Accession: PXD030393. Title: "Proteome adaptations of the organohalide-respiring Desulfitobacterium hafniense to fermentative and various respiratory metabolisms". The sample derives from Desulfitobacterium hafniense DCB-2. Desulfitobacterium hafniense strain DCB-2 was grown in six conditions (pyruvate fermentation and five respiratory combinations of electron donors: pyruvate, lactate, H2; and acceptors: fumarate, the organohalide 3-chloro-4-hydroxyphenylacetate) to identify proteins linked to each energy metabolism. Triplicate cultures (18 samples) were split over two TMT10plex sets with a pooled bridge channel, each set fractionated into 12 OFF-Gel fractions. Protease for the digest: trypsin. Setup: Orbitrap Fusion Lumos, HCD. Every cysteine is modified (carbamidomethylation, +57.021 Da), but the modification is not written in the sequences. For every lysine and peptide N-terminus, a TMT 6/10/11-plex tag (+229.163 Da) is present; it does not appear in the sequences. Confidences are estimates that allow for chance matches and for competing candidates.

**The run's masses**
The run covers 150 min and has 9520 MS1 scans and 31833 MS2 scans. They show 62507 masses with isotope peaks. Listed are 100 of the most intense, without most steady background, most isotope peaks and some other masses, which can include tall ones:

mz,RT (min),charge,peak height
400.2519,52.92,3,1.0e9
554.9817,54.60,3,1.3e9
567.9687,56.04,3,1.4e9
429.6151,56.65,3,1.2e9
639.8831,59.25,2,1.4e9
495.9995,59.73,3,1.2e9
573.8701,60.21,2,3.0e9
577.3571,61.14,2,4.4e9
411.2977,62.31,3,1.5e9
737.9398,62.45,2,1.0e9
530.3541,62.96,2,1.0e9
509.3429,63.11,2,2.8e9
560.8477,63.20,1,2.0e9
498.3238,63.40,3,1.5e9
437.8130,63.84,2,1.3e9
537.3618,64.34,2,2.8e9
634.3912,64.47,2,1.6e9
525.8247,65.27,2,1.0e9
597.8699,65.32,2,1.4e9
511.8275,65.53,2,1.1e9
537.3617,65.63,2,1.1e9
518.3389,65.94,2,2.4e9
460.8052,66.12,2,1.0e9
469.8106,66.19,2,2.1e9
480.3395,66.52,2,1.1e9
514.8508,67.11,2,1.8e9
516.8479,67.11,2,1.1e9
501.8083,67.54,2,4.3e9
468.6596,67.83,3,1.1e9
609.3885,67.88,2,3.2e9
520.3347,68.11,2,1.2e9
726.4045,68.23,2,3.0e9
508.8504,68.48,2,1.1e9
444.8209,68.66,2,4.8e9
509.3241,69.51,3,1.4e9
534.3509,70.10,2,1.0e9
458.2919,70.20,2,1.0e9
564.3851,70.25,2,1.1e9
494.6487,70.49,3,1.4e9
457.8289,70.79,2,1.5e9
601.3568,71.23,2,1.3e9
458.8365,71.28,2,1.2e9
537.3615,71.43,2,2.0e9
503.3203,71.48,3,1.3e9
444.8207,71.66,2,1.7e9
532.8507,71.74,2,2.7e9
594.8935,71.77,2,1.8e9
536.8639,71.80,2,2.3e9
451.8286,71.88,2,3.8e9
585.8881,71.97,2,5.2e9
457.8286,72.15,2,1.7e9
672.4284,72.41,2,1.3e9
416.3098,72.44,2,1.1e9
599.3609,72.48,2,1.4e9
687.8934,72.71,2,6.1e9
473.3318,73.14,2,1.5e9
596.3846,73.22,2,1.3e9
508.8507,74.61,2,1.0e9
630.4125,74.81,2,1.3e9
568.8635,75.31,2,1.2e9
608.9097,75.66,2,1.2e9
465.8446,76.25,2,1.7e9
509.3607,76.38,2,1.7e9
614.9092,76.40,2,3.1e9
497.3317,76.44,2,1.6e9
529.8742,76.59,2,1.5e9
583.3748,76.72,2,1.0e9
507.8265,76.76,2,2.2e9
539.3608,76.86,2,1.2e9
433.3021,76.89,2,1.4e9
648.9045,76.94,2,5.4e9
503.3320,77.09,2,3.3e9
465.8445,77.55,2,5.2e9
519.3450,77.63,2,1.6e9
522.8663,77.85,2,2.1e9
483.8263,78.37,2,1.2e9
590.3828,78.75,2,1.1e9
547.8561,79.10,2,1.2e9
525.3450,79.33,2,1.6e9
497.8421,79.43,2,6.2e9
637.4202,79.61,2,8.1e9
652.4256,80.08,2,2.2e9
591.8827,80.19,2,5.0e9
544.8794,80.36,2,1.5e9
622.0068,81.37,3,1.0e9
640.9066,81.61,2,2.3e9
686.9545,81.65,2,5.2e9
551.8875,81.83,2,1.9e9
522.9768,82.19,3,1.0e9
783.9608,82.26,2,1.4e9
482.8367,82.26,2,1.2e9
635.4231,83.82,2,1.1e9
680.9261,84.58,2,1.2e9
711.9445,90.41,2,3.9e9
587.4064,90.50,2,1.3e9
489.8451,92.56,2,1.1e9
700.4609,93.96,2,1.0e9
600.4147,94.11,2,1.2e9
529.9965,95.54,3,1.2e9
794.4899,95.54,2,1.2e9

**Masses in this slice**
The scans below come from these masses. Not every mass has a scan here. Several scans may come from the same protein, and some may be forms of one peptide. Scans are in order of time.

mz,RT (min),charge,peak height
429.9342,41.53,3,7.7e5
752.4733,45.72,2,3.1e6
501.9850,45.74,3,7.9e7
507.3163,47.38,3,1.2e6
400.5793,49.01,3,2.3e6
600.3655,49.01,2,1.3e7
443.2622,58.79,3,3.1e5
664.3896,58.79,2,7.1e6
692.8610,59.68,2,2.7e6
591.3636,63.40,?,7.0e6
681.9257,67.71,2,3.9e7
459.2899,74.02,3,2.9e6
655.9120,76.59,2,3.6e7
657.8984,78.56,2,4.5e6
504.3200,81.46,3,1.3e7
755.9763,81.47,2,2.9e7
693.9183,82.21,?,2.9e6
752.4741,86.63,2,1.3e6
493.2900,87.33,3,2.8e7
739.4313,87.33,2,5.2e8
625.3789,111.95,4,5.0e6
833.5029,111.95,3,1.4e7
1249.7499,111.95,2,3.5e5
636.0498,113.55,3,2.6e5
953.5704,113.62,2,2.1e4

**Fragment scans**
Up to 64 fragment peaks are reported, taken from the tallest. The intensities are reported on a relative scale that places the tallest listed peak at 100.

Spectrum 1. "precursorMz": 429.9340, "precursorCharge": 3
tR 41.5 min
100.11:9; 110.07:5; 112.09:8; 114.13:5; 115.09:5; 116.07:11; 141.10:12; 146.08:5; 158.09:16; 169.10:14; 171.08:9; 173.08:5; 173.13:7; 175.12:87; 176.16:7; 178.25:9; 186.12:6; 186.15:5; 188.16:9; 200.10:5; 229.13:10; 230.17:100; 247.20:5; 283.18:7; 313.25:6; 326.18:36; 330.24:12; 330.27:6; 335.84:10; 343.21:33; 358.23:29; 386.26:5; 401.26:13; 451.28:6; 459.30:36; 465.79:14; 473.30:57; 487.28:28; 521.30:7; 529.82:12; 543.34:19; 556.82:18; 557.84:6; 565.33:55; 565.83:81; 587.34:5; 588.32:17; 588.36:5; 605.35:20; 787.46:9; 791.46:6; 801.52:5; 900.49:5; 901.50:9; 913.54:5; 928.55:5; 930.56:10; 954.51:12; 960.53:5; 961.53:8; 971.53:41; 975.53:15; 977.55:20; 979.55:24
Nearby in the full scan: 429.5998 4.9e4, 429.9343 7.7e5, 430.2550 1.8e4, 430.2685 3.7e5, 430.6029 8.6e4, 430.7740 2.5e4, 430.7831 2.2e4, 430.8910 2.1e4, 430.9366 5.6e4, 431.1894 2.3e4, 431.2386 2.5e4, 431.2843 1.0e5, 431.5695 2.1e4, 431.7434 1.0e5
Matches:
1. QETKPAR	98%
Marked peaks:
R-NH3 immonium: 112.09
y1-NH3: 158.09
y1: 175.12
y2-NH3: 229.13
cleaved tag: 230.17
y3-NH3: 326.18
a1: 330.24
y3: 343.21
b1: 358.23
y5(2+): 401.26
y6(2+): 465.79
b4(2+): 473.30
b2: 487.28
b3: 588.32
int ETK: 588.36
y5: 801.52
y6-NH3: 913.54
b4-NH3: 928.55
y6: 930.56

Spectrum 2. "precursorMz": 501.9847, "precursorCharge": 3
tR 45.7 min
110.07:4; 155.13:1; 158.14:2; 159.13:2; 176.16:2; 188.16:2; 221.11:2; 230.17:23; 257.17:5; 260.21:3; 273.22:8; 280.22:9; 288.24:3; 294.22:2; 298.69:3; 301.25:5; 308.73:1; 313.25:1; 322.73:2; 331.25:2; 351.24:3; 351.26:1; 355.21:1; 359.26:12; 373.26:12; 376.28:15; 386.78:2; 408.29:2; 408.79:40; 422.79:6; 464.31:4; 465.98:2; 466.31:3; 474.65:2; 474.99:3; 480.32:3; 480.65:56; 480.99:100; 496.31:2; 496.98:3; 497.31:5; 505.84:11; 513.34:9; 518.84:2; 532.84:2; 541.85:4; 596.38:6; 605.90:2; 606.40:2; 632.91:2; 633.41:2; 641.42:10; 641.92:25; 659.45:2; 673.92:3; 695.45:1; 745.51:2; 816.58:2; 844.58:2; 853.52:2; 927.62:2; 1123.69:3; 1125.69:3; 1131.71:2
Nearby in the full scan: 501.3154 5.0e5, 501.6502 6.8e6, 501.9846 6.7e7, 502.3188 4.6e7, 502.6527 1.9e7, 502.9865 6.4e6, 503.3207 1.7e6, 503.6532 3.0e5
Matches:
1. KGTVM(+15.99)HK	90%
Marked peaks:
H immonium: 110.07
cleaved tag: 230.17
y2(2+): 257.17
b1(2+): 294.22
b2(2+): 322.73
b3(2+): 373.26
y1: 376.28
b4(2+): 422.79
prec-CH4SO(3+): 480.65
b5(2+): 496.31
y2: 513.34
y3-CH4SO: 596.38
y4-CH4SO: 695.45
b3: 745.51
a4: 816.58
b4: 844.58
y6-CH4SO: 853.52
b5-CH4SO: 927.62

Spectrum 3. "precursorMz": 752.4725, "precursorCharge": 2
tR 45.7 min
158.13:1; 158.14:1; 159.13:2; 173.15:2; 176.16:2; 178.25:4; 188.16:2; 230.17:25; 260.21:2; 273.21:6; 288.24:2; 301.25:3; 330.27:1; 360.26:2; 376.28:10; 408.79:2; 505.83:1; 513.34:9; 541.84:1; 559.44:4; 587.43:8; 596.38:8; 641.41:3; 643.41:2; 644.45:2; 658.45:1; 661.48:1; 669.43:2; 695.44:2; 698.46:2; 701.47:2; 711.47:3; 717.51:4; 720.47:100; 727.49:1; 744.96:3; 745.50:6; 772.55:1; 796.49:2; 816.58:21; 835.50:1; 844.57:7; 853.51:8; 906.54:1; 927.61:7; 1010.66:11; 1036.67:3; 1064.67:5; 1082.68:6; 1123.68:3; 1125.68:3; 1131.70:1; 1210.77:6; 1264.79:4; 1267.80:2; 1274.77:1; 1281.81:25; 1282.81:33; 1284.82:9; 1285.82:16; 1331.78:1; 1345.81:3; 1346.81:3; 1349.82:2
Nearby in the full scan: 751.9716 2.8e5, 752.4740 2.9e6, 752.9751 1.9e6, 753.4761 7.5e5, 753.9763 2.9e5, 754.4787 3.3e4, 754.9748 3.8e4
Same neutral mass as scan 2, at another charge and at about the same time. The peaks in common include scan 2's b3, b4, y1 and y2.
Matches:
1. KGTVM(+15.99)HK	90%
Marked peaks:
cleaved tag: 230.17
y1: 376.28
y2: 513.34
a1: 559.44
b1: 587.43
y3-CH4SO: 596.38
b2: 644.45
y4-CH4SO: 695.44
a3: 717.51
prec-CH4SO(2+): 720.47
b3-H2O: 727.49
b3: 745.50
y5-CH4SO: 796.49
a4: 816.58
b4: 844.57
y6-CH4SO: 853.51
b5-CH4SO: 927.61
b6-CH4SO: 1064.67

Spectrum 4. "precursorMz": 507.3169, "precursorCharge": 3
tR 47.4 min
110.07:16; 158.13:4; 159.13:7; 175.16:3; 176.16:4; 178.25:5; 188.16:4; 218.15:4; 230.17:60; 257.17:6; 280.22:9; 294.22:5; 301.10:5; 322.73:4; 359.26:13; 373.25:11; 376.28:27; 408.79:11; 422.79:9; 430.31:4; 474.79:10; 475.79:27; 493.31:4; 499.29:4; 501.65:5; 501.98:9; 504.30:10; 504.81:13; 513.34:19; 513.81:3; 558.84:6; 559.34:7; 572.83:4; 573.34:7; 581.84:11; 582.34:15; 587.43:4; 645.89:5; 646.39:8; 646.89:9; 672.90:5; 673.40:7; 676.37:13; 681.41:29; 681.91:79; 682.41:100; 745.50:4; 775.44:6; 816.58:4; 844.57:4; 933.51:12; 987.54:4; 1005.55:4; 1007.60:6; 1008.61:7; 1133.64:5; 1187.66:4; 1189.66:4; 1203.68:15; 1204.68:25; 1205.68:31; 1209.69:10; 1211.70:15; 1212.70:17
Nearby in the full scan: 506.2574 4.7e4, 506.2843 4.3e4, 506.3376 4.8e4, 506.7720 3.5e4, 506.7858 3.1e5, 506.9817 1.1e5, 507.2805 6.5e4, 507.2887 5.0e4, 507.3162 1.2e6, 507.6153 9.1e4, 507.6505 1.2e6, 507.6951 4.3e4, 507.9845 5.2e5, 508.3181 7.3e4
Relative to scan 2, this peptide measures about 16.00 Da heavier. Recurring here: scan 2's b2(2+), b3, b3(2+), b4, b4(2+), y1, y2 and y2(2+). Shifted by that mass, divided by the ion's charge: that scan's b5(2+) to 504.30.
Matches:
1. KGTVM(+31.99)HK	90%
Marked peaks:
H immonium: 110.07
cleaved tag: 230.17
y2(2+): 257.17
b1(2+): 294.22
b2(2+): 322.73
b3(2+): 373.25
y1: 376.28
b4(2+): 422.79
b5(2+): 504.30
y2: 513.34
b6(2+): 572.83
b1: 587.43
y3: 676.37
b3: 745.50
y4: 775.44
a4: 816.58
b4: 844.57
y6: 933.51
b5: 1007.60
b5 M+1: 1008.61

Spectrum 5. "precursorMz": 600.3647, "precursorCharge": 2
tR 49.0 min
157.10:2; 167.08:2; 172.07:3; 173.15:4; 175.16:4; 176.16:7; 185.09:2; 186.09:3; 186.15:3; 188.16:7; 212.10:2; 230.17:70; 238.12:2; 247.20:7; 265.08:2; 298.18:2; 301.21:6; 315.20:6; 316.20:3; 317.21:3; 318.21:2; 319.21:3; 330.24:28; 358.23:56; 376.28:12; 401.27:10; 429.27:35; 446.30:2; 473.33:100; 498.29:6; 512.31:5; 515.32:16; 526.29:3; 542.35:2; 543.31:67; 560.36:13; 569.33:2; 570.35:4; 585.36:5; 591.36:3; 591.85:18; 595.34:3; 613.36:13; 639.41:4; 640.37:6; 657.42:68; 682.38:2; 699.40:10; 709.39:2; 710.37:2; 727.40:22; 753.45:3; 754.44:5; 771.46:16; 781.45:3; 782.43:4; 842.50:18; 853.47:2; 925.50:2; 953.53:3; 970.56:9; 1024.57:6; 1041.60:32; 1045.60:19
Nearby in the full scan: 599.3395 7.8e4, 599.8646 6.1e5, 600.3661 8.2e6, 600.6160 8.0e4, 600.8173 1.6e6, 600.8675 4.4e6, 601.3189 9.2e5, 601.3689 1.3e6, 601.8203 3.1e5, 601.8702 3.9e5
Matches:
1. QANPSPK	99%
Marked peaks:
int PS-CO: 157.10
int PS-H2O: 167.08
int PS: 185.09
int AN: 186.09
int NP: 212.10
cleaved tag: 230.17
a1: 330.24
b1: 358.23
y1: 376.28
a2: 401.27
b2: 429.27
y2: 473.33
a3: 515.32
b3-NH3: 526.29
y3-H2O: 542.35
b3: 543.31
y3: 560.36
prec-H2O(2+): 591.36
prec-NH3(2+): 591.85
y4-H2O: 639.41
b4: 640.37
y4: 657.42
a5: 699.40
b5-H2O: 709.39
b5-NH3: 710.37
b5: 727.40
y5-H2O: 753.45
y5-NH3: 754.44
y5: 771.46
y6: 842.50

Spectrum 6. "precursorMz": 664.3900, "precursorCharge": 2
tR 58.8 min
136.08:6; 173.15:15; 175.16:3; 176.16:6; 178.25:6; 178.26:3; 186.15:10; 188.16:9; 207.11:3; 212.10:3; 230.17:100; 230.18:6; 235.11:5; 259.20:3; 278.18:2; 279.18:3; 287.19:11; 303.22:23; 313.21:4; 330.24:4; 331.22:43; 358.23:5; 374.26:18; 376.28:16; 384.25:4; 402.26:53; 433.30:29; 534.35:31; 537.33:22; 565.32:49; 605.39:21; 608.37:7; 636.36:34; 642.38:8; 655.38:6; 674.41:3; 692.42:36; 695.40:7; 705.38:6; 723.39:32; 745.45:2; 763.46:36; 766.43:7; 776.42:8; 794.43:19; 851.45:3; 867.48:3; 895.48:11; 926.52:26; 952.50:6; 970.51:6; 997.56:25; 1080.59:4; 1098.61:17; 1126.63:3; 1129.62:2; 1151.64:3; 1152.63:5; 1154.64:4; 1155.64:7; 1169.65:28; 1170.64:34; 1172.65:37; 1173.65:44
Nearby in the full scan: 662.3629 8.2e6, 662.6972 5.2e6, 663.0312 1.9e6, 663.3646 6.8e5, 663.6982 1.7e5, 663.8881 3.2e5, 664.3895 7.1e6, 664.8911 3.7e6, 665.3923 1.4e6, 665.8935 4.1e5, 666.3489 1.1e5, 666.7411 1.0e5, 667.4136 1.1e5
Matches:
1. TAYASATGK	99%
Marked peaks:
Y immonium: 136.08
int AY-CO: 207.11
cleaved tag: 230.17
int AY: 235.11
a1: 303.22
b1: 331.22
a2: 374.26
y1: 376.28
b2-H2O: 384.25
b2: 402.26
y2: 433.30
y3: 534.35
a3: 537.33
b3: 565.32
y4: 605.39
a4: 608.37
b4: 636.36
prec-H2O(2+): 655.38
y5-H2O: 674.41
y5: 692.42
a5: 695.40
b5-H2O: 705.38
b5: 723.39
y6-H2O: 745.45
y6: 763.46
a6: 766.43
b6-H2O: 776.42
b6: 794.43
a7: 867.48
b7: 895.48
y7: 926.52
b8: 952.50
y8: 997.56

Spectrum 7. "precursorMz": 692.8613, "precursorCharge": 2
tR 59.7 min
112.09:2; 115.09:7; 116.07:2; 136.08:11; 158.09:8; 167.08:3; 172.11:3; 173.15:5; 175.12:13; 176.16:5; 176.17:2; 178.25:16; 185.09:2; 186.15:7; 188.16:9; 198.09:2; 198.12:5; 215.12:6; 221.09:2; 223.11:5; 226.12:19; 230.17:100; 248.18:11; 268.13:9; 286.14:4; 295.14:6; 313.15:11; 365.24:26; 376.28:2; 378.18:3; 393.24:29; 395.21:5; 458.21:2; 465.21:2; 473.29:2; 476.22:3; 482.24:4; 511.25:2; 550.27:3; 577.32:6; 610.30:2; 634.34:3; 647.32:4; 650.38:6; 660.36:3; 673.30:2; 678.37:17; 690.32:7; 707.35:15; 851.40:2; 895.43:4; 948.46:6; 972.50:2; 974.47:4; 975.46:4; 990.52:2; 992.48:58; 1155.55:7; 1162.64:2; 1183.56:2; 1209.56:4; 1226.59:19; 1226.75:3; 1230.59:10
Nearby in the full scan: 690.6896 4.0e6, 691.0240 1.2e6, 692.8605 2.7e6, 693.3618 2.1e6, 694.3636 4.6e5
Matches:
1. YPSTPQSYGR	99%
Marked peaks:
R-NH3 immonium: 112.09
Y immonium: 136.08
y1-NH3: 158.09
int PS-H2O: 167.08
y1: 175.12
int PS: 185.09
int PQ-CO: 198.12
y2-NH3: 215.12
int YG: 221.09
int PQ: 226.12
cleaved tag: 230.17
int PST-H2O: 268.13
int PST: 286.14
int PQS-H2O: 295.14
int PQS: 313.15
a1: 365.24
y3-NH3: 378.18
b1: 393.24
y3: 395.21
y4-NH3: 465.21
int PQSY: 476.22
y4: 482.24
int PSTPQ: 511.25
b3: 577.32
y5: 610.30
a4: 650.38
b4-H2O: 660.36
b4: 678.37
y6-NH3: 690.32
y6: 707.35
y8: 895.43
b7-H2O: 972.50
y9-H2O: 974.47
y9-NH3: 975.46
b7: 990.52
y9: 992.48

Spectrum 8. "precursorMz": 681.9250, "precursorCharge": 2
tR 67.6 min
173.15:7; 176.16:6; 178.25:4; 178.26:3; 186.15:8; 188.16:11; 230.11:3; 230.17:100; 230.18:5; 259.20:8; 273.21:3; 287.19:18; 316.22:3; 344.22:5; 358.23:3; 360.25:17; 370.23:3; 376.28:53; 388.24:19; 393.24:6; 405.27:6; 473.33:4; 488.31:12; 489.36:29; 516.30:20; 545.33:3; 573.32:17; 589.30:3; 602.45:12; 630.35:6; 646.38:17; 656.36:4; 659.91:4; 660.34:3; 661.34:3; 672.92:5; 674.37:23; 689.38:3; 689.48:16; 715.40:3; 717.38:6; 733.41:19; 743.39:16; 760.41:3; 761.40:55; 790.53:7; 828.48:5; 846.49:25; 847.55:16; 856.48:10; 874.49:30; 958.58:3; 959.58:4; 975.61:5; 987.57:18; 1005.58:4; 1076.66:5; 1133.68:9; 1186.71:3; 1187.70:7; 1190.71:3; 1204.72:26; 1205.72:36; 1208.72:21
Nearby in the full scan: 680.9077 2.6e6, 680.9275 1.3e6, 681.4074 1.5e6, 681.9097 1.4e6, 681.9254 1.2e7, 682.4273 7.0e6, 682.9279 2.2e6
Matches:
1. GTQGTSIIK	99%
Marked peaks:
int TQ: 230.11
cleaved tag: 230.17
a1: 259.20
b1: 287.19
a2: 360.25
b2-H2O: 370.23
y1: 376.28
b2: 388.24
y7(2+): 488.31
y2: 489.36
b3: 516.30
a4: 545.33
b4: 573.32
y3: 602.45
a5: 646.38
b5-H2O: 656.36
prec-H2O(2+): 672.92
b5: 674.37
y4: 689.48
a6: 733.41
b6-H2O: 743.39
b6: 761.40
y5: 790.53
a7: 846.49
y6: 847.55
b7-H2O: 856.48
b7: 874.49
y7-NH3: 958.58
a8: 959.58
y7: 975.61
b8: 987.57
y8: 1076.66

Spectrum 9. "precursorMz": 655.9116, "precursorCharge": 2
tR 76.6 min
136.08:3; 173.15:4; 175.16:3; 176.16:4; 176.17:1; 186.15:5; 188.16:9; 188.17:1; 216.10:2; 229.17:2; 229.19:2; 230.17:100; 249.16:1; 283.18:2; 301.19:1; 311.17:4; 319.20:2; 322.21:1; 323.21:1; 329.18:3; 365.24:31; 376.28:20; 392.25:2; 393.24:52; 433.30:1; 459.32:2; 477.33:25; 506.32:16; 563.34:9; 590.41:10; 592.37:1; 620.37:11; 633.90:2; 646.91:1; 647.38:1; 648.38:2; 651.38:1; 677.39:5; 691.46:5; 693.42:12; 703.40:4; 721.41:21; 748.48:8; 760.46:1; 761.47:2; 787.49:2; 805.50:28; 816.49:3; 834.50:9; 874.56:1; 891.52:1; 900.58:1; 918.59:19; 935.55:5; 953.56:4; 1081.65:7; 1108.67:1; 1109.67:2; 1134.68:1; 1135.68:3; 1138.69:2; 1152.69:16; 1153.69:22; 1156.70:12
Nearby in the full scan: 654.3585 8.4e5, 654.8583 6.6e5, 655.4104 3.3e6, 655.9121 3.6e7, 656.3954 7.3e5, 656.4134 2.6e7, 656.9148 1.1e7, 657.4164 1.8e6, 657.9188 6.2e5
Matches:
1. YIGGTITK	99%
Marked peaks:
Y immonium: 136.08
int GGT: 216.10
cleaved tag: 230.17
int IGGT: 329.18
a1: 365.24
y1: 376.28
b1: 393.24
y2-H2O: 459.32
y2: 477.33
b2: 506.32
b3: 563.34
y3: 590.41
a4: 592.37
b4: 620.37
prec-H2O(2+): 646.91
y4: 691.46
a5: 693.42
b5-H2O: 703.40
b5: 721.41
y5: 748.48
y6-H2O: 787.49
y6: 805.50
b6-H2O: 816.49
b6: 834.50
y7-H2O: 900.58
y7: 918.59
b7: 935.55

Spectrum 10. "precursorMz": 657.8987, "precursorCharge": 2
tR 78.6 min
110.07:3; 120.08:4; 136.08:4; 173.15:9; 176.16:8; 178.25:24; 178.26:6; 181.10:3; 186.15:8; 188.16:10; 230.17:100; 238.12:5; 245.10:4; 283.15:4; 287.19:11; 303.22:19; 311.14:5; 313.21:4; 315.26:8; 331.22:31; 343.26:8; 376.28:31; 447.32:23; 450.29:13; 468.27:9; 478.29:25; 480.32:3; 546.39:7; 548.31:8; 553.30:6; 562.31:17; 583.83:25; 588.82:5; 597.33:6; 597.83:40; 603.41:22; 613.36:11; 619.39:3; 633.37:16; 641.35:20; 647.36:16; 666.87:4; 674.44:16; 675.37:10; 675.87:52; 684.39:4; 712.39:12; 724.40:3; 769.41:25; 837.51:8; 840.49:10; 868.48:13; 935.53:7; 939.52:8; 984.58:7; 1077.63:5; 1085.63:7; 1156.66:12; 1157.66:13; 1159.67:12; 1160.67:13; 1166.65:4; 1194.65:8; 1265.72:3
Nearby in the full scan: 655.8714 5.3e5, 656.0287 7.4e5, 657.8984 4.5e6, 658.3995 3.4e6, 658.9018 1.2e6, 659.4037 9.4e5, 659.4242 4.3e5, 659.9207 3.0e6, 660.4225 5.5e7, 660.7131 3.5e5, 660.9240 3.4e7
Matches:
1. TFYAGVAK	99%
Marked peaks:
F immonium: 120.08
Y immonium: 136.08
cleaved tag: 230.17
a1: 303.22
b1: 331.22
y1: 376.28
y2: 447.32
a2: 450.29
b2: 478.29
y3: 546.39
y4: 603.41
a3: 613.36
b3: 641.35
y5: 674.44
a4: 684.39
b4: 712.39
b5: 769.41
y6: 837.51
a6: 840.49
b6: 868.48
b7: 939.52
y7: 984.58

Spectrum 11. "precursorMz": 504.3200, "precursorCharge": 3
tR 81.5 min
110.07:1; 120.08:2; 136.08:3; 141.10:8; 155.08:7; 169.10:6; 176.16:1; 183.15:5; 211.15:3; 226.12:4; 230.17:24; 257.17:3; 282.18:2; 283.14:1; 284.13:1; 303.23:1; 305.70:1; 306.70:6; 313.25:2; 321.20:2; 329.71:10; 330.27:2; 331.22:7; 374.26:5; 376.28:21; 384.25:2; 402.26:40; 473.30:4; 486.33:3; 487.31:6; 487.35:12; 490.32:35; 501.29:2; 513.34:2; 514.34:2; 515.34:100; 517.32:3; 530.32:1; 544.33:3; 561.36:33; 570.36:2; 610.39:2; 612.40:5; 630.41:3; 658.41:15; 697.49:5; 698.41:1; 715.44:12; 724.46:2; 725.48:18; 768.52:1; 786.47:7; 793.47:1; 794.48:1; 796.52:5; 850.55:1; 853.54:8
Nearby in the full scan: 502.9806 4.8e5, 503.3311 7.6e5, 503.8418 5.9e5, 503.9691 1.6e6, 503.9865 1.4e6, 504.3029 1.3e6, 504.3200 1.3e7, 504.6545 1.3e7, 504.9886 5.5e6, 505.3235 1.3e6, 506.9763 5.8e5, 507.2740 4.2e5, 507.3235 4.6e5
Matches:
1. TAIPLAGPANK	99%
Marked peaks:
int PA-CO: 141.10
int GP: 155.08
int PA: 169.10
int IP-CO: 183.15
int IP: 211.15
int AGP: 226.12
cleaved tag: 230.17
int AIP: 282.18
int PAN: 283.14
a1: 303.23
y4-NH3(2+): 321.20
y4(2+): 329.71
b1: 331.22
a2: 374.26
y1: 376.28
b2-H2O: 384.25
b2: 402.26
y2-NH3: 473.30
a3: 487.35
y2: 490.32
b3: 515.34
y3-NH3: 544.33
y3: 561.36
b4: 612.40
y4: 658.41
a5: 697.49
y5-NH3: 698.41
y5: 715.44
b5: 725.48
a6: 768.52
y6: 786.47
b6: 796.52
b7: 853.54

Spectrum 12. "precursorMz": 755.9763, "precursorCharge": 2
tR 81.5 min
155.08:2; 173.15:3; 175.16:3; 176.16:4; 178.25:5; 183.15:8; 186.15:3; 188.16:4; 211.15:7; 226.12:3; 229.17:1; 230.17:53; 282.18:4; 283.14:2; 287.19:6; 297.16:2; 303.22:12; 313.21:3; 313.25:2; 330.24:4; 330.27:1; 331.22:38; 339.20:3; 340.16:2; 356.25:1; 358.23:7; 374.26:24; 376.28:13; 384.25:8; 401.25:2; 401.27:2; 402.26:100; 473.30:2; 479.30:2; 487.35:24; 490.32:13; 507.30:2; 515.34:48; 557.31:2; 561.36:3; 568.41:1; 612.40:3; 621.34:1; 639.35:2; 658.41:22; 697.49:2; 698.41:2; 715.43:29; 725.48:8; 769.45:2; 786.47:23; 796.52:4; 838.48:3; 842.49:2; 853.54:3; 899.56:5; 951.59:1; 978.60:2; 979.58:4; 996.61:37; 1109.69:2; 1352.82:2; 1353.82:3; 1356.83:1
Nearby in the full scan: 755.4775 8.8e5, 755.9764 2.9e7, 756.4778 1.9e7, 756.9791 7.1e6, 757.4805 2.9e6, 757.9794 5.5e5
Same neutral mass as scan 11, in a different charge state and at about the same time. The peaks in common include scan 11's b6, b7, y1, y2, y3, y4, y5 and y6.
Matches:
1. TAIPLAGPANK	99%
Marked peaks:
int GP: 155.08
int IP-CO: 183.15
int IP: 211.15
int AGP: 226.12
cleaved tag: 230.17
int AIP: 282.18
int PAN: 283.14
int AGPA: 297.16
a1: 303.22
b1: 331.22
int PLAG: 339.20
int GPAN: 340.16
a2: 374.26
y1: 376.28
b2-H2O: 384.25
b2: 402.26
y2-NH3: 473.30
a3: 487.35
y2: 490.32
int PLAGPA: 507.30
b3: 515.34
y3: 561.36
b4: 612.40
y4: 658.41
a5: 697.49
y5-NH3: 698.41
y5: 715.43
b5: 725.48
y6-NH3: 769.45
y6: 786.47
b6: 796.52
b7: 853.54
y7: 899.56
y8-NH3: 979.58
y8: 996.61
y9: 1109.69

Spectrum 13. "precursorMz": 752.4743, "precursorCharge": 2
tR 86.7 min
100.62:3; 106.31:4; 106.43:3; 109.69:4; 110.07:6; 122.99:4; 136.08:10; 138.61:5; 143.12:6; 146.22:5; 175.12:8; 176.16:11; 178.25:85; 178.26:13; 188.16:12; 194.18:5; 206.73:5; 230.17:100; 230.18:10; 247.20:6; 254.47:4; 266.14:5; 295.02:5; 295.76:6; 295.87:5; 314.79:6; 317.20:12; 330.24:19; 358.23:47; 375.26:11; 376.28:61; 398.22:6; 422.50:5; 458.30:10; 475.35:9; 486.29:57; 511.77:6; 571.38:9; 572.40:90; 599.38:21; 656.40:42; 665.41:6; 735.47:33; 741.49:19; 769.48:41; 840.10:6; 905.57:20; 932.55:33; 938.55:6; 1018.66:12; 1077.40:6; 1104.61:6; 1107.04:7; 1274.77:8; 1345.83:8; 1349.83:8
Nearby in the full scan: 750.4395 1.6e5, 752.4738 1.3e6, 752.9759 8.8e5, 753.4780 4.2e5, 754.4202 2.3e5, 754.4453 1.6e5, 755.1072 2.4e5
Matches:
1. QQLGLYPVK	99%
Marked peaks:
Y immonium: 136.08
cleaved tag: 230.17
a1: 330.24
b1: 358.23
y1: 376.28
a2: 458.30
y2: 475.35
b2: 486.29
a3: 571.38
y3: 572.40
b3: 599.38
b4: 656.40
y4: 735.47
a5: 741.49
b5: 769.48
y6: 905.57
b6: 932.55
y7: 1018.66

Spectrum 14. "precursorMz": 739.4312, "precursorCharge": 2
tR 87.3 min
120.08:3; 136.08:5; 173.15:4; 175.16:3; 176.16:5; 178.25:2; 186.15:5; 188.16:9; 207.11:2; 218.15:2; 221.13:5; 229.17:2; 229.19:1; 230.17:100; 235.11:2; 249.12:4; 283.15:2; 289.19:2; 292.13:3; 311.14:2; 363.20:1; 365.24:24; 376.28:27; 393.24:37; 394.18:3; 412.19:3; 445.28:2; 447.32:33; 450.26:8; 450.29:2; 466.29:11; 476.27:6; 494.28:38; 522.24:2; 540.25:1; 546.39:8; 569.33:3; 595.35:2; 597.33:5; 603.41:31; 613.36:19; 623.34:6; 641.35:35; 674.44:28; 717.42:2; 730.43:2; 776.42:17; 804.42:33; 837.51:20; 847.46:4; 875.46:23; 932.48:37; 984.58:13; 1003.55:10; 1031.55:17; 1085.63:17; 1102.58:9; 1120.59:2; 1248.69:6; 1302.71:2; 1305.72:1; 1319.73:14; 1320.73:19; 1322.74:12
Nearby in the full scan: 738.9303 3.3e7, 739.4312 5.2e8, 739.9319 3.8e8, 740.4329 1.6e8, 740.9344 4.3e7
Against scan 10, this peptide measures about 163.07 Da heavier. Shared peaks include scan 10's y1, y2, y3, y4, y5, y6 and y7. Shifted by that mass: scan 10's b1 to 494.28 (b2 here), b2 to 641.35 (b3 here), b3 to 804.42 (b4 here), b4 to 875.46 (b5 here), b5 to 932.48 (b6 here).
Matches:
1. YTFYAGVAK	99%
Marked peaks:
F immonium: 120.08
Y immonium: 136.08
int YA-CO: 207.11
int TF-CO: 221.13
cleaved tag: 230.17
int YA: 235.11
int TF: 249.12
int FY-CO: 283.15
int YAG: 292.13
int FY: 311.14
a1: 365.24
y1: 376.28
b1: 393.24
int TFY-H2O: 394.18
int TFY: 412.19
y2: 447.32
a2: 466.29
b2-H2O: 476.27
b2: 494.28
y3: 546.39
y4: 603.41
a3: 613.36
b3-H2O: 623.34
b3: 641.35
y5: 674.44
prec-H2O(2+): 730.43
a4: 776.42
b4: 804.42
y6: 837.51
a5: 847.46
b5: 875.46
b6: 932.48
y7: 984.58
a7: 1003.55
b7: 1031.55
y8: 1085.63
b8: 1102.58

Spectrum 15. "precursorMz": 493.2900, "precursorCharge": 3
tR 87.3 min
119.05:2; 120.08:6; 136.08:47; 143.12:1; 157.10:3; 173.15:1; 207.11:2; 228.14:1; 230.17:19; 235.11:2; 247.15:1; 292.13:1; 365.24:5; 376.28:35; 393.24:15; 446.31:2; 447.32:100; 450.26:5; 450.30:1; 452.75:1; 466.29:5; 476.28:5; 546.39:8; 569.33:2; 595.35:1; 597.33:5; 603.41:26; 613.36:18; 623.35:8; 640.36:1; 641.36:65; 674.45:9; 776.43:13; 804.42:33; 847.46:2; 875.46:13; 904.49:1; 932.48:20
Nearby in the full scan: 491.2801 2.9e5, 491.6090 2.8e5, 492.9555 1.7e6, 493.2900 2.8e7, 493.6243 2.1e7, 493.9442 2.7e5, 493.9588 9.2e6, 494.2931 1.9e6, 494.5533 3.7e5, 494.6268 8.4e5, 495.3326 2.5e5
The same neutral mass as scan 14, in a different charge state and at about the same time. Recurring here: scan 14's b4, b5, b6, y1, y2, y3, y4 and y5.
Matches:
1. YTFYAGVAK	99%
Marked peaks:
F immonium: 120.08
Y immonium: 136.08
int GV: 157.10
int YA-CO: 207.11
int AGV: 228.14
cleaved tag: 230.17
int YA: 235.11
int YAG: 292.13
a1: 365.24
y1: 376.28
b1: 393.24
y2: 447.32
a2: 466.29
b2-H2O: 476.28
y3: 546.39
y4: 603.41
a3: 613.36
b3-H2O: 623.35
b3: 641.36
y5: 674.45
a4: 776.43
b4: 804.42
a5: 847.46
b5: 875.46
a6: 904.49
b6: 932.48

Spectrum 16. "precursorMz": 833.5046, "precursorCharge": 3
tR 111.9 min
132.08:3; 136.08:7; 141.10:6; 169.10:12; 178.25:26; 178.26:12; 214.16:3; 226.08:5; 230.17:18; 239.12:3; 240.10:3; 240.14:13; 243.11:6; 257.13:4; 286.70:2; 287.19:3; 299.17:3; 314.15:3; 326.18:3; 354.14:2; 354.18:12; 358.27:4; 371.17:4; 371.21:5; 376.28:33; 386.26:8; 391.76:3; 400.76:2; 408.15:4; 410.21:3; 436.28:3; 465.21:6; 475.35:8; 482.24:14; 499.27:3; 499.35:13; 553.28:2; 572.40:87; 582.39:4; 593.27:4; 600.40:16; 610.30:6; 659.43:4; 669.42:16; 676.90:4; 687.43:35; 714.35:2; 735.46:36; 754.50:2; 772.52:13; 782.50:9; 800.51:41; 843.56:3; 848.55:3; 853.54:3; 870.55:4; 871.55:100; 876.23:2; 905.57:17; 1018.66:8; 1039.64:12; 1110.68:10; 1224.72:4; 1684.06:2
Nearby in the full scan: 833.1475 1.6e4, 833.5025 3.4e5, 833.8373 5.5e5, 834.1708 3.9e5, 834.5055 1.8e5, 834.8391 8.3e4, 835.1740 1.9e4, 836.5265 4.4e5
Compared with scan 13, the neutral mass is about 994.56 Da heavier. Recurring here: that scan's y1, y2, y3, y4, y6 and y7.
Matches:
1. GVLTSLAPAANQQLGLYPVK	99%
Marked peaks:
Y immonium: 136.08
int AP-CO: 141.10
int AP: 169.10
cleaved tag: 230.17
int APA: 240.14
int NQ: 243.11
int QQ: 257.13
y3(2+): 286.70
b1: 287.19
int QLG: 299.17
int ANQ: 314.15
int PAAN: 354.18
a2: 358.27
int NQQ: 371.17
y1: 376.28
b2: 386.26
y2: 475.35
int PAANQ: 482.24
b3: 499.35
y3: 572.40
b4-H2O: 582.39
b4: 600.40
int PAANQQ: 610.30
a5: 659.43
b5-H2O: 669.42
b5: 687.43
y4: 735.46
a6: 772.52
b6-H2O: 782.50
b6: 800.51
a7: 843.56
y5: 848.55
b7-H2O: 853.54
b7: 871.55
y6: 905.57
y7: 1018.66
b9: 1039.64
b10: 1110.68
b11: 1224.72

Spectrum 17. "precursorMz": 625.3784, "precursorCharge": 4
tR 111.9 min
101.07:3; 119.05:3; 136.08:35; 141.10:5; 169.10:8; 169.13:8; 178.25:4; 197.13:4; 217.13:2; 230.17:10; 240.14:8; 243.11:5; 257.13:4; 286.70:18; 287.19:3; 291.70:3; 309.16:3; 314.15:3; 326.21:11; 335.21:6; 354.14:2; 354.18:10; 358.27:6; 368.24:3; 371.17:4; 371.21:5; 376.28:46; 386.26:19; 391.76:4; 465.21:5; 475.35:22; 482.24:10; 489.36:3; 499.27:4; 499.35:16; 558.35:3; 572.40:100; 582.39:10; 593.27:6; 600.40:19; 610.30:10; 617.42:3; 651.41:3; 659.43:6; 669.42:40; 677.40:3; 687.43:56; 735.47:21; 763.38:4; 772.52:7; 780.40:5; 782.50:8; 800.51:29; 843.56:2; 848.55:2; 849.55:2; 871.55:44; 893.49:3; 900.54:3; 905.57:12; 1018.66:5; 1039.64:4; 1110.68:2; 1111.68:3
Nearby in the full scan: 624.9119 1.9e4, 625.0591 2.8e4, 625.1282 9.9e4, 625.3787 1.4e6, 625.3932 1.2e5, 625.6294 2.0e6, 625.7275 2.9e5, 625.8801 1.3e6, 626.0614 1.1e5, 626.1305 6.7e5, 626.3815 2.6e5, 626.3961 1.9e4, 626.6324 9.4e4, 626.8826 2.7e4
The same neutral mass as scan 16, in a different charge state and at about the same time. Recurring here: that scan's y1, y2, y3, y3(2+), y4, y5, y6 and y7.
Matches:
1. GVLTSLAPAANQQLGLYPVK	99%
Marked peaks:
Q immonium: 101.07
Y immonium: 136.08
int AP-CO: 141.10
int AP: 169.10
int PV-CO: 169.13
int PV: 197.13
cleaved tag: 230.17
int APA: 240.14
int NQ: 243.11
int QQ: 257.13
y3(2+): 286.70
b1: 287.19
int ANQ: 314.15
int PAAN: 354.18
a2: 358.27
y4(2+): 368.24
int NQQ: 371.17
y1: 376.28
b2: 386.26
y2: 475.35
int PAANQ: 482.24
b3: 499.35
y3: 572.40
b4-H2O: 582.39
b4: 600.40
int PAANQQ: 610.30
a5: 659.43
b5-H2O: 669.42
b5: 687.43
y4: 735.47
a6: 772.52
b6-H2O: 782.50
b6: 800.51
a7: 843.56
y5: 848.55
y5 M+1: 849.55
b7: 871.55
y6: 905.57
y7: 1018.66
b9: 1039.64
b10: 1110.68
b10 M+1: 1111.68

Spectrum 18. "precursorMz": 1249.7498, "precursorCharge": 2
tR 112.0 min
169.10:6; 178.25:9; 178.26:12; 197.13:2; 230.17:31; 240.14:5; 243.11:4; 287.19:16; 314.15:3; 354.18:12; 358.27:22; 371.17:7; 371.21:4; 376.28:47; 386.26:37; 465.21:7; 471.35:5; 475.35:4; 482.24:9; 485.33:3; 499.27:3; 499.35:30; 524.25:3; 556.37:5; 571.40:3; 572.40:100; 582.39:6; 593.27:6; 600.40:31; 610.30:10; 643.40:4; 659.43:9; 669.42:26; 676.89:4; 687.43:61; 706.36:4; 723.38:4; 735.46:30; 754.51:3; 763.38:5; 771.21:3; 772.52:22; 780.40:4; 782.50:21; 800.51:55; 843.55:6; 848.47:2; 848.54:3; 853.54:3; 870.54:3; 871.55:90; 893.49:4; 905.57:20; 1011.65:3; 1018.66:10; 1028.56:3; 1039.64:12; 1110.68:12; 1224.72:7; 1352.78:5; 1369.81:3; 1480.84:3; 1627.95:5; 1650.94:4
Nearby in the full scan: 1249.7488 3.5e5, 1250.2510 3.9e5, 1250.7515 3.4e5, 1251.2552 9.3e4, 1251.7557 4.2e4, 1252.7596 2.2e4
Same neutral mass as scan 17, in a different charge state and at about the same time. Recurring here: scan 17's b10, y1, y2, y3, y4, y5, y6 and y7.
Matches:
1. GVLTSLAPAANQQLGLYPVK	99%
Marked peaks:
int AP: 169.10
int PV: 197.13
cleaved tag: 230.17
int APA: 240.14
int NQ: 243.11
b1: 287.19
int ANQ: 314.15
int PAAN: 354.18
a2: 358.27
int NQQ: 371.17
y1: 376.28
b2: 386.26
a3: 471.35
y2: 475.35
int PAANQ: 482.24
b3: 499.35
y3: 572.40
b4-H2O: 582.39
b4: 600.40
int PAANQQ: 610.30
a5: 659.43
b5-H2O: 669.42
b5: 687.43
y4: 735.46
a6: 772.52
b6-H2O: 782.50
b6: 800.51
a7: 843.55
y5: 848.54
b7-H2O: 853.54
b7: 871.55
y6: 905.57
a9: 1011.65
y7: 1018.66
b9: 1039.64
b10: 1110.68
b11: 1224.72
b12: 1352.78
b13: 1480.84
y13: 1627.95
b15: 1650.94

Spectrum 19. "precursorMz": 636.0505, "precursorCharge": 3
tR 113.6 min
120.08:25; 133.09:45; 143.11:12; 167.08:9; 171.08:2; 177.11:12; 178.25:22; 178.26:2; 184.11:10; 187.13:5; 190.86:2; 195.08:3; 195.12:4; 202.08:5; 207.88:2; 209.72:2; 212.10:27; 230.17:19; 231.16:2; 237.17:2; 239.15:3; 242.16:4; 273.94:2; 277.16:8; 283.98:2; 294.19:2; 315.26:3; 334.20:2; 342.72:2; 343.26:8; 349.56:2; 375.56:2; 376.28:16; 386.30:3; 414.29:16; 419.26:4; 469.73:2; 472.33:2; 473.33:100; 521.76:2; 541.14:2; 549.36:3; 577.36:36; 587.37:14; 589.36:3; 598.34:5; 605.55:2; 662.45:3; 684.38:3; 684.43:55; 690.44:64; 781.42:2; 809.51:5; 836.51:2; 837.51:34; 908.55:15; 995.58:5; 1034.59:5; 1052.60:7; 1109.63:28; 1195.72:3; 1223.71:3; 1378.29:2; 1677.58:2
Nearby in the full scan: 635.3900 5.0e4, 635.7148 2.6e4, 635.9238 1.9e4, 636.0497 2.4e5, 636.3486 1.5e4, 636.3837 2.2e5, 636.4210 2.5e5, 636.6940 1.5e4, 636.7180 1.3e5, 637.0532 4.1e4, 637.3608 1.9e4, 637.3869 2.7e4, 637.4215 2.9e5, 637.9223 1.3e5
Matches:
1. IAYLFASGGIPNPK	99%
Marked peaks:
F immonium: 120.08
int PN-CO: 184.11
int SGG: 202.08
int PN: 212.10
cleaved tag: 230.17
y2(2+): 237.17
y3(2+): 294.19
a1: 315.26
y4-NH3(2+): 334.20
y4(2+): 342.72
b1: 343.26
y1: 376.28
a2: 386.30
b2: 414.29
y6-NH3(2+): 419.26
y2: 473.33
a3: 549.36
b3: 577.36
y3: 587.37
a4: 662.45
y4: 684.43
b4: 690.44
a5: 809.51
b5: 837.51
b6: 908.55
b7: 995.58
b8-H2O: 1034.59
b8: 1052.60
b9: 1109.63

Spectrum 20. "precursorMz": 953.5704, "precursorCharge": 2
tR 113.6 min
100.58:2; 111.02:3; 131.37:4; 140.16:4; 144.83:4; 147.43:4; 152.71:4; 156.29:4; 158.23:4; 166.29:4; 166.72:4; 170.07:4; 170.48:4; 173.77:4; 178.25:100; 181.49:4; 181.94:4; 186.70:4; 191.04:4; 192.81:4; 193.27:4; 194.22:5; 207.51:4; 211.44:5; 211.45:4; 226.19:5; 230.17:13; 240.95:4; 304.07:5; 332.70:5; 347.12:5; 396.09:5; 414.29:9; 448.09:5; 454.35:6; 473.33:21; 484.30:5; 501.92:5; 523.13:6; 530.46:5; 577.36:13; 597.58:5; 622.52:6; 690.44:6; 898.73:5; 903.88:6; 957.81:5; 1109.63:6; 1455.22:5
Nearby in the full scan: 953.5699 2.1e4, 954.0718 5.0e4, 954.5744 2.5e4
Same neutral mass as scan 19, in a different charge state and at about the same time. Recurring here: scan 19's b2, b3, b4, b9 and y2.
Matches:
1. IAYLFASGGIPNPK	90%
Marked peaks:
cleaved tag: 230.17
b2: 414.29
y2: 473.33
b3: 577.36
b4: 690.44
b9: 1109.63

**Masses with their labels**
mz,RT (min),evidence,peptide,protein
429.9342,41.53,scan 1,QETKPAR,Uncharacterized protein (B8FYJ8)
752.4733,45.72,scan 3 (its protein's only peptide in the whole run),KGTVM(+15.99)HK,rpmI (rests on one peptide)
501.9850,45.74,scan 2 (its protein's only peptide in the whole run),KGTVM(+15.99)HK,rpmI (rests on one peptide)
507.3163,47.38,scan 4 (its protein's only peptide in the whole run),KGTVM(+31.99)HK,rpmI (rests on one peptide)
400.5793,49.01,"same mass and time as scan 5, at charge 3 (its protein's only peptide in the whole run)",QANPSPK,RNA binding S1 domain protein (B8FZC7) (rests on one peptide)
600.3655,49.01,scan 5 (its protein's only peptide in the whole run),QANPSPK,RNA binding S1 domain protein (B8FZC7) (rests on one peptide)
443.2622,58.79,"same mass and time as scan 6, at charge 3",TAYASATGK,DNA 3'-5' helicase (B8FV60)
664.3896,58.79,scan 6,TAYASATGK,DNA 3'-5' helicase (B8FV60)
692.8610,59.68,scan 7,YPSTPQSYGR,Uncharacterized protein (B8FYJ8)
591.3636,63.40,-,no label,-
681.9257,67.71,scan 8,GTQGTSIIK,FAD-dependent pyridine nucleotide-disulphide oxidoreductase (B8FP32)
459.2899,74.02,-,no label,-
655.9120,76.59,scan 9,YIGGTITK,FAD-dependent pyridine nucleotide-disulphide oxidoreductase (B8FP32)
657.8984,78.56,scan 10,TFYAGVAK,Rubrerythrin (B8G1S6)
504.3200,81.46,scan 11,TAIPLAGPANK,FAD-dependent pyridine nucleotide-disulphide oxidoreductase (B8FP32)
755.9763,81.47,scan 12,TAIPLAGPANK,FAD-dependent pyridine nucleotide-disulphide oxidoreductase (B8FP32)
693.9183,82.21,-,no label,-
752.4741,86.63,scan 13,QQLGLYPVK,"Efflux transporter, RND family, MFP subunit (B8FWM4)"
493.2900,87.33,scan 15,YTFYAGVAK,Rubrerythrin (B8G1S6)
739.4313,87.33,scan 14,YTFYAGVAK,Rubrerythrin (B8G1S6)
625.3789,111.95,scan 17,GVLTSLAPAANQQLGLYPVK,"Efflux transporter, RND family, MFP subunit (B8FWM4)"
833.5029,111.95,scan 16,GVLTSLAPAANQQLGLYPVK,"Efflux transporter, RND family, MFP subunit (B8FWM4)"
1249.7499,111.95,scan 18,GVLTSLAPAANQQLGLYPVK,"Efflux transporter, RND family, MFP subunit (B8FWM4)"
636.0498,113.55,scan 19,IAYLFASGGIPNPK,DNA 3'-5' helicase (B8FV60)
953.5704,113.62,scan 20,IAYLFASGGIPNPK,DNA 3'-5' helicase (B8FV60)

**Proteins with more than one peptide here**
- Scans 1 and 7: 2 peptides of Uncharacterized protein (Dhaf_2898, B8FYJ8). These scans cover residues 50-56 and 89-98 of its 195 residues.
- Scans 6, 19 and 20: 2 peptides of DNA 3'-5' helicase (Dhaf_0641, B8FV60). These scans cover residues 52-65 and 429-437 of its 602 residues.
- Scans 8, 9, 11 and 12: 3 peptides of FAD-dependent pyridine nucleotide-disulphide oxidoreductase (Dhaf_1505, B8FP32). These scans cover residues 49-56, 297-307 and 325-333 of its 581 residues.
- Scans 10, 14 and 15: 2 peptides of Rubrerythrin (Dhaf_0382, B8G1S6). These scans cover residues 26-34 of its 194 residues.
- Scans 13, 16, 17 and 18: 2 peptides of Efflux transporter, RND family, MFP subunit (Dhaf_4521, B8FWM4). These scans cover residues 258-277 of its 379 residues.